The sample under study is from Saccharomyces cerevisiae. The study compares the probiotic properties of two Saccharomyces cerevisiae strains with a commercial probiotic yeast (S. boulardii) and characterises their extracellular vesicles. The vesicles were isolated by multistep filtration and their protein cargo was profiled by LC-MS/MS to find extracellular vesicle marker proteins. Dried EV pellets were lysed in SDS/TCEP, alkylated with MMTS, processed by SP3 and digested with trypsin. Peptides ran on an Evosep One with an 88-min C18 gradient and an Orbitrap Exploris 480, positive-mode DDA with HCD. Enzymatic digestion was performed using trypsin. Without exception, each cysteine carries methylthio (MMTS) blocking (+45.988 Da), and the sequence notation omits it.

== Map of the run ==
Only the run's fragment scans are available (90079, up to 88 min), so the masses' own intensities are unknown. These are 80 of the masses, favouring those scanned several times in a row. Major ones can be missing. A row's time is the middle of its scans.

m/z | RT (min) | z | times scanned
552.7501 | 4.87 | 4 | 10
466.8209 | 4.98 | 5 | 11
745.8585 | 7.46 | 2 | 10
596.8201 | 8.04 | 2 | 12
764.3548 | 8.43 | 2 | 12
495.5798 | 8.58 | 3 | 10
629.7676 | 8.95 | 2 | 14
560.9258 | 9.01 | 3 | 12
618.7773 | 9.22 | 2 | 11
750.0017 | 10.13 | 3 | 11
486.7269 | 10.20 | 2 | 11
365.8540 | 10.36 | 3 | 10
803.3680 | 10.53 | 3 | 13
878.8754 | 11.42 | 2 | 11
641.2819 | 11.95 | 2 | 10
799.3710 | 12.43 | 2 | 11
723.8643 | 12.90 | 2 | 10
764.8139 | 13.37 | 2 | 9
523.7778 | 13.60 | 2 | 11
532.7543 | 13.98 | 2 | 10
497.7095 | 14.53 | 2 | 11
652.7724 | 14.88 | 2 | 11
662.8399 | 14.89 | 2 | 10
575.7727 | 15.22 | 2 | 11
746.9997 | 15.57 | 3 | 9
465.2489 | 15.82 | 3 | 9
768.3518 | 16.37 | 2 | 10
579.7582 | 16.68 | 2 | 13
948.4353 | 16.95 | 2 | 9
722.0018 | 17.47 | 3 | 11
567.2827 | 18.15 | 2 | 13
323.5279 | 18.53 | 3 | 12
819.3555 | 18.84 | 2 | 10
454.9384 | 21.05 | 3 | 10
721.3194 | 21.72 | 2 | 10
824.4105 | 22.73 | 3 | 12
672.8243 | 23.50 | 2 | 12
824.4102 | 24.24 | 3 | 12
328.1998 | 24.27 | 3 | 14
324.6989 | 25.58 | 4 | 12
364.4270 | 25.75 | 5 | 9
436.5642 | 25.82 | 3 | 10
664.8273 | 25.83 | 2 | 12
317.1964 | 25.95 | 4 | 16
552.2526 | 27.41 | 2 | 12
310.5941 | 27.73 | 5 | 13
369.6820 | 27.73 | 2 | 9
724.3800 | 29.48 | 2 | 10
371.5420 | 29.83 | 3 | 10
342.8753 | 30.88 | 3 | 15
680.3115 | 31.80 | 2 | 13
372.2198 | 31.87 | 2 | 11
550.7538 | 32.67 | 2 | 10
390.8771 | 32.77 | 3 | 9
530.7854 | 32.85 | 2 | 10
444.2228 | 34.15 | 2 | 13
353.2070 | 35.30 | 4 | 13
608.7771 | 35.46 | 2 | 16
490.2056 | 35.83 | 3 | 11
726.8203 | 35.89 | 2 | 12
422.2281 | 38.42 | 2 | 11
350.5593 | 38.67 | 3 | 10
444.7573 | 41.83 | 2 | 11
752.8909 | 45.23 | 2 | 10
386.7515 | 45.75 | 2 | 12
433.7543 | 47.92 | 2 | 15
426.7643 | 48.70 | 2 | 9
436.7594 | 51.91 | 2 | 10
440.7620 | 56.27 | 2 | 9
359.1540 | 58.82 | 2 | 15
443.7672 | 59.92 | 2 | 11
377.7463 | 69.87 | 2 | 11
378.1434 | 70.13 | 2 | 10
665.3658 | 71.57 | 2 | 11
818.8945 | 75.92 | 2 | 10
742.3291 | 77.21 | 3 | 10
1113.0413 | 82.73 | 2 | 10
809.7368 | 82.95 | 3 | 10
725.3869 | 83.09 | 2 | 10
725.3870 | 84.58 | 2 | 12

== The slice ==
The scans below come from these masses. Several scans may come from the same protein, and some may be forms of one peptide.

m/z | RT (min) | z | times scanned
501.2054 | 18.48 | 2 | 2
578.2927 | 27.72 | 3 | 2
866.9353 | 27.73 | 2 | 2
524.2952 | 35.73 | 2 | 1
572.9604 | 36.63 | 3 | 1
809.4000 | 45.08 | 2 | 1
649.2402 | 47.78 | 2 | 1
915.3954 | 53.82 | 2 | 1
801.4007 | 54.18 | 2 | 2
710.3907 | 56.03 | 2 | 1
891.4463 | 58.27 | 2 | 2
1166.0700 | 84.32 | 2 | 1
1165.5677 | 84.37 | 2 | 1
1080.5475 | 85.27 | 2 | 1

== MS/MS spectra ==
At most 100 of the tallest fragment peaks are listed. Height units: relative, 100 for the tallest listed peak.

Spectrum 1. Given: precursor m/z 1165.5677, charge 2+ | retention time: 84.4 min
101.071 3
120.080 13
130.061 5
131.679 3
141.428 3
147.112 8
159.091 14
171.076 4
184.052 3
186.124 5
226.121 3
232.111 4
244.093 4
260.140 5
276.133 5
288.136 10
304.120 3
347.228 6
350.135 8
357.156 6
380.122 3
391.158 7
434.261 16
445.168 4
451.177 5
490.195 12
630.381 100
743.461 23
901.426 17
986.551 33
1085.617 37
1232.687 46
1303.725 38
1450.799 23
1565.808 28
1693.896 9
Plausible peptides:
1. WTSDFQDFAFVNELPVSSLK [0.99]
From: Bud site selection protein RAX2 (RAX2, Q12465)
Annotation: 147.112 = y1 | 347.228 = y3 | 434.261 = y4 | 630.381 = y6 | 743.461 = y7 | 986.551 = y9 | 1085.617 = y10 | 1232.687 = y11 | 1303.725 = y12 | 1450.799 = y13 | 1565.808 = y14 | 1693.896 = y15 | 288.136 = b2 | 490.195 = b4 | 357.156 = b3-18 | 260.140 = a2 | 244.093 = internal QD | 276.133 = internal FQ | 350.135 = internal SDF | 391.158 = internal DFQ | 101.071 = Imm-Q | 120.080 = Imm-F | 159.091 = Imm-W

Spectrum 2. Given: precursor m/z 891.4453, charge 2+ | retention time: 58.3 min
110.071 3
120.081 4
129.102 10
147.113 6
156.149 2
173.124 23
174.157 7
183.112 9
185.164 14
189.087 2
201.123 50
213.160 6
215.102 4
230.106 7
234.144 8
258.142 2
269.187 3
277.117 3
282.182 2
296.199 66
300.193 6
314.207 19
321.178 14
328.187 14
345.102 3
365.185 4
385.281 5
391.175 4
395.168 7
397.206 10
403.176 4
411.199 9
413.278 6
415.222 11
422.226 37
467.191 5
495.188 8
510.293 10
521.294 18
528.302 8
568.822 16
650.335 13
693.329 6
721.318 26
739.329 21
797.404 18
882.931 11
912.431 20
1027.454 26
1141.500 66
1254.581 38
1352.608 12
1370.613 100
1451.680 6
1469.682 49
Plausible peptides:
1. ISIVDLNDDFEVTSSK [0.99]
From: Bud site selection protein RAX2 (RAX2, Q12465)
Annotation: 147.113 = y1 | 234.144 = y2 | 321.178 = y3 | 422.226 = y4 | 521.294 = y5 | 650.335 = y6 | 797.404 = y7 | 912.431 = y8 | 1027.454 = y9 | 1141.500 = y10 | 1254.581 = y11 | 201.123 = b2 | 314.207 = b3 | 413.278 = b4 | 528.302 = b5 | 129.102 = y1-18 | 183.112 = b2-18 | 296.199 = b3-18 | 510.293 = b5-18 | 385.281 = a4 | 882.931 = precursor-17^2 | 185.164 = internal IV-28 | 189.087 = internal TS | 213.160 = internal IV | 215.102 = internal VD | 277.117 = internal FE | 282.182 = internal SIV-18 | 300.193 = internal SIV | 328.187 = internal IVD | 345.102 = internal NDD | 120.081 = Imm-F

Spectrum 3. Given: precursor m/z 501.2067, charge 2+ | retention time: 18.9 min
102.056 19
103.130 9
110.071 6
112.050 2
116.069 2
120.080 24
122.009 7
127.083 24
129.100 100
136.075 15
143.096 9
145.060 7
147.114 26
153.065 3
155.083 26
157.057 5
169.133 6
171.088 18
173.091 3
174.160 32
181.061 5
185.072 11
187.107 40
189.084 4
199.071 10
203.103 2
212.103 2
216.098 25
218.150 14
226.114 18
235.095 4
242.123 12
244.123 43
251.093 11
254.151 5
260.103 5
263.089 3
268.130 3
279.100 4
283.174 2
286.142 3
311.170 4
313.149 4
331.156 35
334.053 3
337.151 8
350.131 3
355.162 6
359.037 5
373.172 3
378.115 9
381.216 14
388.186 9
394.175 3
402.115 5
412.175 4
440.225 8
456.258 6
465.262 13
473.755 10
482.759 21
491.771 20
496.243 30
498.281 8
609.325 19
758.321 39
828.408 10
Plausible peptides:
1. NECIDYAK [0.99]
From: NADP-specific glutamate dehydrogenase 1 (GDH1, P07262)
Annotation: 147.114 = y1 | 218.150 = y2 | 381.216 = y3 | 496.243 = y4 | 609.325 = y5 | 758.321 = y6 | 216.098 = a2 | 378.115 = internal CID | 102.056 = Imm-E | 136.075 = Imm-Y

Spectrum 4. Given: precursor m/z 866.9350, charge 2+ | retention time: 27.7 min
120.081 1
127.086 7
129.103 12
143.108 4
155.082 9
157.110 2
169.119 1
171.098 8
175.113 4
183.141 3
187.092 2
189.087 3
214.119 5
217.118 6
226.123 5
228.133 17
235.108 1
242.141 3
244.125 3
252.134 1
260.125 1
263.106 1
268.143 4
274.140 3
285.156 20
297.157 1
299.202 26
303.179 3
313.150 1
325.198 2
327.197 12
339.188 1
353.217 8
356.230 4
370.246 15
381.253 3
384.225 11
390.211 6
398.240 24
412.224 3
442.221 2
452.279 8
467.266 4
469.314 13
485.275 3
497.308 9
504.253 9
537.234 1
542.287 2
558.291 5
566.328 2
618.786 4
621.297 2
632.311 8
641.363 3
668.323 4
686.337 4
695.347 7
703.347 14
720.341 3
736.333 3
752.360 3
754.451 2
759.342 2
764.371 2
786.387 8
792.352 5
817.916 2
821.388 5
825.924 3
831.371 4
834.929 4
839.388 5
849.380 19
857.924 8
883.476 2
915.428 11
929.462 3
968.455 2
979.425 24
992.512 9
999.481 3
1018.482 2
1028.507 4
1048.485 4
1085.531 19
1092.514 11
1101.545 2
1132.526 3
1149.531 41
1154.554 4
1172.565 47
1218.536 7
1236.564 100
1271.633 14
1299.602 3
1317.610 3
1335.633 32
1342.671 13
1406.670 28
Plausible peptides:
1. LGGVAVSGLEM(ox)AQNSQR [0.99]
From: NADP-specific glutamate dehydrogenase 1 (GDH1, P07262)
Annotation: 303.179 = y2 | 390.211 = y3 | 504.253 = y4 | 632.311 = y5 | 703.347 = y6 | 979.425 = y8 | 1092.514 = y9 | 1149.531 = y10 | 1236.564 = y11 | 618.786 = y11^2 | 1335.633 = y12 | 668.323 = y12^2 | 1406.670 = y13 | 228.133 = b3 | 398.240 = b5 | 497.308 = b6 | 641.363 = b8 | 754.451 = b9 | 157.110 = y1-18 | 786.387 = y7-64 | 915.428 = y8-64 | 1028.507 = y9-64 | 1085.531 = y10-64 | 1172.565 = y11-64 | 1271.633 = y12-64 | 1317.610 = y12-18 | 1342.671 = y13-64 | 566.328 = b7-18 | 370.246 = a5 | 469.314 = a6 | 857.924 = precursor-18^2 | 214.119 = internal GGV | 285.156 = internal GGVA

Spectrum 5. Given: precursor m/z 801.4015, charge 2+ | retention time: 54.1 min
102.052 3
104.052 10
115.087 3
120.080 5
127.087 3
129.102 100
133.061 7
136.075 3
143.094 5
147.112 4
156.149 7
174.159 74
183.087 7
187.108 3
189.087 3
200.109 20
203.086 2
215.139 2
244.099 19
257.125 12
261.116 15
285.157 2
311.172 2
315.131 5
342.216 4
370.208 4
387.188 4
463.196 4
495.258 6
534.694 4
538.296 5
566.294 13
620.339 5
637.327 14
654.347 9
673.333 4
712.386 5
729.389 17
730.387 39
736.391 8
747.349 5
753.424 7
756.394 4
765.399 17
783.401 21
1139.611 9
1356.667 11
Plausible peptides:
1. AANLGGVAVSGLEMAQN [0.90]
From: NADP-specific glutamate dehydrogenase 1 (GDH1, P07262) (or a close relative)
Annotation: 133.061 = y1 | 261.116 = y2 | 463.196 = y4 | 257.125 = b3 | 370.208 = b4 | 654.347 = b8 | 753.424 = b9 | 1139.611 = b13 | 315.131 = y3-17 | 566.294 = b7-17 | 637.327 = b8-17 | 736.391 = b9-17 | 115.087 = a2 | 342.216 = a4 | 285.157 = internal NLG | 387.188 = internal SGLE | 104.052 = Imm-M

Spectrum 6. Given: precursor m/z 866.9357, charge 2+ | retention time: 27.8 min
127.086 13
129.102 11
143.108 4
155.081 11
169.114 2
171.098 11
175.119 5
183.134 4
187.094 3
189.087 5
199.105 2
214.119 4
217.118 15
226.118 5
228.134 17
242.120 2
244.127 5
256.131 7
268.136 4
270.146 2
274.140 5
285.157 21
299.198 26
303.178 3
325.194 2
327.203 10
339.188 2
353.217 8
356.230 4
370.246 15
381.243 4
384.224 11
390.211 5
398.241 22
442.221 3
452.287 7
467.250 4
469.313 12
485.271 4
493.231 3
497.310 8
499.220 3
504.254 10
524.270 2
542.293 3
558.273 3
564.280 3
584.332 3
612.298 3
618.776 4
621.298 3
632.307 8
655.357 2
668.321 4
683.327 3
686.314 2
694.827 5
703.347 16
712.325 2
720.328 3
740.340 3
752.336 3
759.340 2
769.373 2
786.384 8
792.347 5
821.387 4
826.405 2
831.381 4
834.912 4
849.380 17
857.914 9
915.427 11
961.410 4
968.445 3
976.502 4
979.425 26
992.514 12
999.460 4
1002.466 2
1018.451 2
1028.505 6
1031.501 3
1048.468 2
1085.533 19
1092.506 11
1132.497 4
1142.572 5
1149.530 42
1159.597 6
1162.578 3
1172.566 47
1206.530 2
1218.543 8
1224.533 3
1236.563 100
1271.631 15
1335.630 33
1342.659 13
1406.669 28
Same precursor as scan 4 and at about the same time. Shared peaks include that scan's y8, y9, y10, y11, y11^2, y12, y12^2 and y13.
Plausible peptides:
1. LGGVAVSGLEM(ox)AQNSQR [0.99]
From: NADP-specific glutamate dehydrogenase 1 (GDH1, P07262)
Annotation: 175.119 = y1 | 303.178 = y2 | 390.211 = y3 | 504.254 = y4 | 632.307 = y5 | 703.347 = y6 | 979.425 = y8 | 1092.506 = y9 | 1149.530 = y10 | 1236.563 = y11 | 618.776 = y11^2 | 1335.630 = y12 | 668.321 = y12^2 | 1406.669 = y13 | 228.134 = b3 | 327.203 = b4 | 398.241 = b5 | 497.310 = b6 | 584.332 = b7 | 686.314 = y6-17 | 786.384 = y7-64 | 915.427 = y8-64 | 961.410 = y8-18 | 1028.505 = y9-64 | 1085.533 = y10-64 | 1132.497 = y10-17 | 1172.566 = y11-64 | 1218.543 = y11-18 | 1271.631 = y12-64 | 694.827 = y13-18^2 | 370.246 = a5 | 469.313 = a6 | 214.119 = internal GGV | 226.118 = internal VSG-18 | 244.127 = internal VSG | 285.157 = internal GGVA

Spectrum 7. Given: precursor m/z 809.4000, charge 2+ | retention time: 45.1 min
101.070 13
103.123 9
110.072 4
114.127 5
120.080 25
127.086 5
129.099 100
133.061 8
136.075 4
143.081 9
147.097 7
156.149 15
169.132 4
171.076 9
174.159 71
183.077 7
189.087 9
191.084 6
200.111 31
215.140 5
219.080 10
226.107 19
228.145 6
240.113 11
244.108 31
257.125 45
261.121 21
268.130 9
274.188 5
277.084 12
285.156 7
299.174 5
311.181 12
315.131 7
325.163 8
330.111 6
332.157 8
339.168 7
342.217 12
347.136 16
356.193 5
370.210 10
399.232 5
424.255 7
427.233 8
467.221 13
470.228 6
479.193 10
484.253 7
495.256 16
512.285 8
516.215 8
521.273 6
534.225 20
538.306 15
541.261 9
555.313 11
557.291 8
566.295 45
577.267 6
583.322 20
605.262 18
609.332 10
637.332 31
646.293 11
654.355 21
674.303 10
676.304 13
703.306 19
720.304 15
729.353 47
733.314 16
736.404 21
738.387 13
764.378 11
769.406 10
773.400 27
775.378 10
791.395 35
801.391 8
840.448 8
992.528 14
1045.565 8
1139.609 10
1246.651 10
Relative to scan 5, the neutral mass is about 16.00 Da heavier. Recurring here: scan 5's b3, b4, b8, b13, y1 and y2. Moved by the same mass: that scan's y4 to 479.193.
Plausible peptides:
1. AANLGGVAVSGLEM(ox)AQN [0.99]
From: NADP-specific glutamate dehydrogenase 1 (GDH1, P07262) (or a close relative)
Annotation: 133.061 = y1 | 261.121 = y2 | 332.157 = y3 | 479.193 = y4 | 143.081 = b2 | 257.125 = b3 | 370.210 = b4 | 427.233 = b5 | 484.253 = b6 | 583.322 = b7 | 654.355 = b8 | 840.448 = b10 | 1139.609 = b13 | 315.131 = y3-17 | 703.306 = y6-18 | 467.221 = b6-17 | 566.295 = b7-17 | 637.332 = b8-17 | 736.404 = b9-17 | 342.217 = a4 | 285.156 = internal NLG | 299.174 = internal ANL | 347.136 = internal M(ox)AQ | 356.193 = internal ANLG | 101.070 = Imm-Q

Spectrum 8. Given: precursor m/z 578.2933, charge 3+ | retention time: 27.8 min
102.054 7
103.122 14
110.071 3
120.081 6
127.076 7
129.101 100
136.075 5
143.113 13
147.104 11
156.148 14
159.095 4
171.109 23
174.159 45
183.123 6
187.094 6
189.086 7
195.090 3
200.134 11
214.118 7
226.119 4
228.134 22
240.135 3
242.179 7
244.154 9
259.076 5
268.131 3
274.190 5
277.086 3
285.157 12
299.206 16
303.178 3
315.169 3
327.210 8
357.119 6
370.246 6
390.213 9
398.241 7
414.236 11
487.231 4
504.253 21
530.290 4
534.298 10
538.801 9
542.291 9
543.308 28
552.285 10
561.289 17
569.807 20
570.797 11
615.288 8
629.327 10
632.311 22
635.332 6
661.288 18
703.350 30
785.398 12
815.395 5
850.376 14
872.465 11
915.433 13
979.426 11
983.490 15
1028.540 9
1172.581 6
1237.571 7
Same neutral mass as scan 6, at another charge and at about the same time. Recurring here: that scan's b3, b5, y2, y3, y4, y5, y6 and y8.
Plausible peptides:
1. LGGVAVSGLEM(ox)AQNSQR [0.99]
From: NADP-specific glutamate dehydrogenase 1 (GDH1, P07262)
Annotation: 303.178 = y2 | 390.213 = y3 | 504.253 = y4 | 632.311 = y5 | 703.350 = y6 | 979.426 = y8 | 228.134 = b3 | 398.241 = b5 | 187.094 = y3-17^2 | 487.231 = y4-17 | 615.288 = y5-17 | 915.433 = y8-64 | 370.246 = a5 | 214.118 = internal GGV | 285.157 = internal GGVA | 315.169 = internal AVSG | 102.054 = Imm-E

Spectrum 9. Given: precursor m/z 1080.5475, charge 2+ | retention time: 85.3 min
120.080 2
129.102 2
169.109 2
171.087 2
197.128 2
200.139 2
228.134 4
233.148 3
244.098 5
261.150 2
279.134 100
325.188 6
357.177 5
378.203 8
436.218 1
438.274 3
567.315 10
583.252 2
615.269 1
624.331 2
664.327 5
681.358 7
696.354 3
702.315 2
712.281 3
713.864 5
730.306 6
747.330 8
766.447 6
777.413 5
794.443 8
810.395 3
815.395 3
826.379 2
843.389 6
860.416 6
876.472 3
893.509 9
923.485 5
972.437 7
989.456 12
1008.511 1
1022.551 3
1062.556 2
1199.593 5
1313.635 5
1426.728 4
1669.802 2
Plausible peptides:
1. FLNENEIEPLNLEGGIVPY [0.99]
From: Bud site selection protein RAX2 (RAX2, Q12465)
Annotation: 279.134 = y2 | 378.203 = y3 | 747.330 = b6 | 860.416 = b7 | 989.456 = b8 | 1199.593 = b10 | 1313.635 = b11 | 1426.728 = b12 | 1669.802 = b15 | 730.306 = b6-17 | 843.389 = b7-17 | 972.437 = b8-17 | 197.128 = internal VP | 200.139 = internal LN-28 | 228.134 = internal LN | 325.188 = internal PLN | 357.177 = internal LNE | 567.315 = internal PLNLE | 624.331 = internal PLNLEG | 120.080 = Imm-F

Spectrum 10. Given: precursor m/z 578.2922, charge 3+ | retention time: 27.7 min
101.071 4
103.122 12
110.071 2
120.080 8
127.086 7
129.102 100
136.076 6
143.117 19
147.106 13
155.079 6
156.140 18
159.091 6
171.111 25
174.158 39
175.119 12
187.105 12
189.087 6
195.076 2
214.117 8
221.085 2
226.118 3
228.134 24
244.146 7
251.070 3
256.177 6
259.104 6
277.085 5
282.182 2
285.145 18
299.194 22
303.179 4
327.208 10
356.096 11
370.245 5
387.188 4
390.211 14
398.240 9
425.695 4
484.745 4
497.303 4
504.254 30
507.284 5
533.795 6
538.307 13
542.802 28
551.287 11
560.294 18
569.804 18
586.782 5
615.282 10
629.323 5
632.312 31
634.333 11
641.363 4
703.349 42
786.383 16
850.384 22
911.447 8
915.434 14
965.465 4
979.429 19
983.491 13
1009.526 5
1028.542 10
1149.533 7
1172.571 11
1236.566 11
The same neutral mass as scan 4, at another charge and at about the same time. Shared peaks include scan 4's y2, y3, y4, y5, y6, y8, y10 and y11.
Plausible peptides:
1. LGGVAVSGLEM(ox)AQNSQR [0.99]
From: NADP-specific glutamate dehydrogenase 1 (GDH1, P07262)
Annotation: 175.119 = y1 | 303.179 = y2 | 390.211 = y3 | 504.254 = y4 | 632.312 = y5 | 703.349 = y6 | 850.384 = y7 | 425.695 = y7^2 | 979.429 = y8 | 1149.533 = y10 | 1236.566 = y11 | 171.111 = b2 | 228.134 = b3 | 327.208 = b4 | 398.240 = b5 | 497.303 = b6 | 641.363 = b8 | 615.282 = y5-17 | 786.383 = y7-64 | 915.434 = y8-64 | 1172.571 = y11-64 | 143.117 = a2 | 370.245 = a5 | 214.117 = internal GGV | 387.188 = internal SGLE | 101.071 = Imm-Q

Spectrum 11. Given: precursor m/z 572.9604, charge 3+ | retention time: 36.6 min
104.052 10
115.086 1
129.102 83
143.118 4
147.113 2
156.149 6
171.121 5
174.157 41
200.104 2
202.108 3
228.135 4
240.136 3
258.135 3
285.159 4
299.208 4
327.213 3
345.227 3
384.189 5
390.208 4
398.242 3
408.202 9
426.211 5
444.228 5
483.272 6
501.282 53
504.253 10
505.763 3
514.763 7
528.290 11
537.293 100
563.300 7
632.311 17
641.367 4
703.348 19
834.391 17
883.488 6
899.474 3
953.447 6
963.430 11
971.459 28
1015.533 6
Compared with scan 10, the neutral mass is about 16.00 Da lighter. The peaks in common include scan 10's b3, b5, b8, y3, y4, y5 and y6. Shifted by that mass: that scan's y7 to 834.391, y8 to 963.430.
Plausible peptides:
1. LGGVAVSGLEMAQNSQR [0.99]
From: NADP-specific glutamate dehydrogenase 1 (GDH1, P07262)
Annotation: 390.208 = y3 | 504.253 = y4 | 632.311 = y5 | 703.348 = y6 | 834.391 = y7 | 963.430 = y8 | 228.135 = b3 | 398.242 = b5 | 641.367 = b8 | 883.488 = b10 | 143.118 = a2 | 104.052 = Imm-M

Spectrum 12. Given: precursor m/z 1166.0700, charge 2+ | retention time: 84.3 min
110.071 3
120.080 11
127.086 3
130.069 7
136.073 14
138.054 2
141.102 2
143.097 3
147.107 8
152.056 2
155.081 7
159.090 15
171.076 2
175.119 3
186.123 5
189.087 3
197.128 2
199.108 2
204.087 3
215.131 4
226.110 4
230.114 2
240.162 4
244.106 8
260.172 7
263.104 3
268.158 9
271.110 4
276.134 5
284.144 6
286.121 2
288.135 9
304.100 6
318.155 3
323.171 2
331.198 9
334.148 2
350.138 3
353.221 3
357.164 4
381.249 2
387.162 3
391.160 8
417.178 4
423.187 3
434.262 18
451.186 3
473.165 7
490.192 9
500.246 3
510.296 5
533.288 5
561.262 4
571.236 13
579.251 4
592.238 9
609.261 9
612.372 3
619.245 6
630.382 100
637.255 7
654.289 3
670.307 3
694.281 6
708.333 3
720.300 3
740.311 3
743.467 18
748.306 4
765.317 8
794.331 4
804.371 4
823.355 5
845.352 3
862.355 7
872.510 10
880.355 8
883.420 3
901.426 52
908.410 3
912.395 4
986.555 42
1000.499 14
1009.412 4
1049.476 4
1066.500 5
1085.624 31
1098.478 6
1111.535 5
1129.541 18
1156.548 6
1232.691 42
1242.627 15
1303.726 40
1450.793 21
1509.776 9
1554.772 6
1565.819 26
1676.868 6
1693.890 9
Plausible peptides:
1. WTSDFQDFAFVNELPVSSLK picked at isotope +1 [0.99]
From: Bud site selection protein RAX2 (RAX2, Q12465)
Annotation: 434.262 = y4 | 630.382 = y6 | 743.467 = y7 | 872.510 = y8 | 986.555 = y9 | 1085.624 = y10 | 1232.691 = y11 | 1303.726 = y12 | 1450.793 = y13 | 1565.819 = y14 | 1693.890 = y15 | 288.135 = b2 | 490.192 = b4 | 637.255 = b5 | 765.317 = b6 | 880.355 = b7 | 612.372 = y6-18 | 1676.868 = y15-17 | 619.245 = b5-18 | 748.306 = b6-17 | 1009.412 = b8-18 | 171.076 = internal TS-18 | 189.087 = internal TS | 197.128 = internal PV | 263.104 = internal DF | 276.134 = internal FQ | 350.138 = internal SDF | 391.160 = internal DFQ | 451.186 = internal TSDF | 120.080 = Imm-F | 159.090 = Imm-W

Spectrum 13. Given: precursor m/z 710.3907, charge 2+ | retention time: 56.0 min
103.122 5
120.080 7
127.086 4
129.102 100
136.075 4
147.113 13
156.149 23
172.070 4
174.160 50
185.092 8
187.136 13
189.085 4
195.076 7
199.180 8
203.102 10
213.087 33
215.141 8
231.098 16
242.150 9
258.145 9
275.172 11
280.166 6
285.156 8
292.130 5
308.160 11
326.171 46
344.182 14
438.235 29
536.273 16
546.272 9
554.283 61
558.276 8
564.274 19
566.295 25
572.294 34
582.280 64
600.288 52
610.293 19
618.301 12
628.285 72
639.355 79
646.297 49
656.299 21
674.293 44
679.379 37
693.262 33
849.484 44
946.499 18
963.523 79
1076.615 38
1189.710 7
Plausible peptides:
1. ETLLNGILQYQK [0.90]
From: Bud site selection protein RAX2 (RAX2, Q12465)
Annotation: 147.113 = y1 | 275.172 = y2 | 438.235 = y3 | 566.295 = y4 | 679.379 = y5 | 849.484 = y7 | 963.523 = y8 | 1076.615 = y9 | 231.098 = b2 | 344.182 = b3 | 129.102 = y1-18 | 258.145 = y2-17 | 946.499 = y8-17 | 213.087 = b2-18 | 326.171 = b3-18 | 554.283 = b5-17 | 203.102 = a2 | 285.156 = internal LNG | 136.075 = Imm-Y

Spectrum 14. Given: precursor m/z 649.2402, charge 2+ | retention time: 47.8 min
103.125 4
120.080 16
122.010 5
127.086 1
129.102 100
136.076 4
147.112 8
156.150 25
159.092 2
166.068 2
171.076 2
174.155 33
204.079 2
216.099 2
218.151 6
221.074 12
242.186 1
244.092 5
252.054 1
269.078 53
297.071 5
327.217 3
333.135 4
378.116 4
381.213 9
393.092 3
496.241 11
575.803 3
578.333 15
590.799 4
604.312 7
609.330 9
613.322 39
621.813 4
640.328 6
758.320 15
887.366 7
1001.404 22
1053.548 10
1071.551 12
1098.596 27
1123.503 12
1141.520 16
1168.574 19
Compared with scan 3, the neutral mass is about 296.07 Da heavier. Shared peaks include that scan's y1, y2, y3, y4, y5 and y6.
Plausible peptides:
1. CFNECIDYAK [0.99]
From: NADP-specific glutamate dehydrogenase 1 (GDH1, P07262)
Annotation: 147.112 = y1 | 218.151 = y2 | 381.213 = y3 | 496.241 = y4 | 609.330 = y5 | 758.320 = y6 | 887.366 = y7 | 1001.404 = y8 | 297.071 = b2 | 129.102 = y1-18 | 122.010 = a1 | 269.078 = a2 | 378.116 = internal CID | 393.092 = internal NEC | 120.080 = Imm-F | 136.076 = Imm-Y

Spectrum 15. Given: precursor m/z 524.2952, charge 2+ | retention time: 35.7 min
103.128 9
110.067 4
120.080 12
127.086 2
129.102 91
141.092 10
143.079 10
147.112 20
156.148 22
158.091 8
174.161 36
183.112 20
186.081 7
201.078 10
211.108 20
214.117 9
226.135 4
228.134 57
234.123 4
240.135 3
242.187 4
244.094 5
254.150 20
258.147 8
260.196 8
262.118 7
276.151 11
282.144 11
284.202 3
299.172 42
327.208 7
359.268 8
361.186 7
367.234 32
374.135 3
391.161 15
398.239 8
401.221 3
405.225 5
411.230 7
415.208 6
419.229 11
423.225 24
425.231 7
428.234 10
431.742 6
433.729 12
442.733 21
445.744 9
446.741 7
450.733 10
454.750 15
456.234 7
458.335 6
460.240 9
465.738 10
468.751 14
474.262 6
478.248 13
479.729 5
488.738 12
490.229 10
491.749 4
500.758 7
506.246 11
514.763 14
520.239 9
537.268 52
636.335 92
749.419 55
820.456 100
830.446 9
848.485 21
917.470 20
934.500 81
Plausible peptides:
1. INALVNFEK [0.99]
From: Bud site selection protein RAX2 (RAX2, Q12465)
Annotation: 147.112 = y1 | 423.225 = y3 | 537.268 = y4 | 636.335 = y5 | 749.419 = y6 | 820.456 = y7 | 934.500 = y8 | 228.134 = b2 | 299.172 = b3 | 129.102 = y1-18 | 258.147 = y2-18 | 520.239 = y4-17 | 917.470 = y8-17 | 211.108 = b2-17 | 282.144 = b3-17 | 214.117 = internal VN | 234.123 = internal NF-28 | 262.118 = internal NF | 361.186 = internal VNF | 391.161 = internal NFE | 398.239 = internal NALV | 490.229 = internal VNFE | 120.080 = Imm-F

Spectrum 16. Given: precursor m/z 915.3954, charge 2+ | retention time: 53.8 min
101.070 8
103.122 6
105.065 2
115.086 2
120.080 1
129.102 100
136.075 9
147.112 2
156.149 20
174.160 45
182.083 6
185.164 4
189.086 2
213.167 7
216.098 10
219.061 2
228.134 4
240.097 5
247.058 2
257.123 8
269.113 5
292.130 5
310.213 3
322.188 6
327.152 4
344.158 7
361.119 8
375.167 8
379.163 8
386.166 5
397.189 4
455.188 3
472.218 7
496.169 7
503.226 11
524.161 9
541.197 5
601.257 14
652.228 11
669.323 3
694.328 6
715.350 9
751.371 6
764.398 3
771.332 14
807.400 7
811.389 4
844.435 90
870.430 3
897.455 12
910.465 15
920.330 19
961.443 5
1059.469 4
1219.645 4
Plausible peptides:
1. SQQQEPLVCPNYQSY [0.99]
Annotation: 182.083 = y1 | 269.113 = y2 | 771.332 = y6 | 920.330 = y7 | 216.098 = b2 | 344.158 = b3 | 472.218 = b4 | 601.257 = b5 | 811.389 = b7 | 910.465 = b8 | 1059.469 = b9 | 379.163 = y3-18 | 455.188 = b4-17 | 310.213 = internal PLV | 375.167 = internal PNY | 386.166 = internal QQE | 503.226 = internal PNYQ | 524.161 = internal CPNY | 101.070 = Imm-Q | 136.075 = Imm-Y

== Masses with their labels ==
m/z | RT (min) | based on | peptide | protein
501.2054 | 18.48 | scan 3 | NECIDYAK | GDH1
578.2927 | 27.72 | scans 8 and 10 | LGGVAVSGLEM(ox)AQNSQR | GDH1
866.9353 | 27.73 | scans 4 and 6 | LGGVAVSGLEM(ox)AQNSQR | GDH1
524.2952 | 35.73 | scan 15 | INALVNFEK | RAX2
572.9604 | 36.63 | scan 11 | LGGVAVSGLEMAQNSQR | GDH1
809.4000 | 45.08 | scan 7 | AANLGGVAVSGLEM(ox)AQN | GDH1 (or a close relative)
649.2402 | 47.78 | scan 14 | CFNECIDYAK | GDH1
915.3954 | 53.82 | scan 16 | SQQQEPLVCPNYQSY | -
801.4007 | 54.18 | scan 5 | AANLGGVAVSGLEMAQN | GDH1 (or a close relative)
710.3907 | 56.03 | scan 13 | ETLLNGILQYQK | RAX2
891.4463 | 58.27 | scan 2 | ISIVDLNDDFEVTSSK | RAX2
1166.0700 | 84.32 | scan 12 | WTSDFQDFAFVNELPVSSLK picked at isotope +1 | RAX2
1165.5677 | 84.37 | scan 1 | WTSDFQDFAFVNELPVSSLK | RAX2
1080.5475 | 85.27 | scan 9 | FLNENEIEPLNLEGGIVPY | RAX2

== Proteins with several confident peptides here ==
- Scans 1, 2, 9, 12, 13 and 15: 5 peptides of Bud site selection protein RAX2 (RAX2, Q12465). These scans cover residues 385-404, 600-611, 661-676, 797-815 and 899-907 of its 1220 residues.
- Scans 3, 4, 5, 6, 7, 8, 10, 11 and 14: 4 peptides of NADP-specific glutamate dehydrogenase 1 (GDH1, P07262). These scans cover residues 372-391 and 410-419 of its 454 residues. 1 of the peptides could also come from a close relative.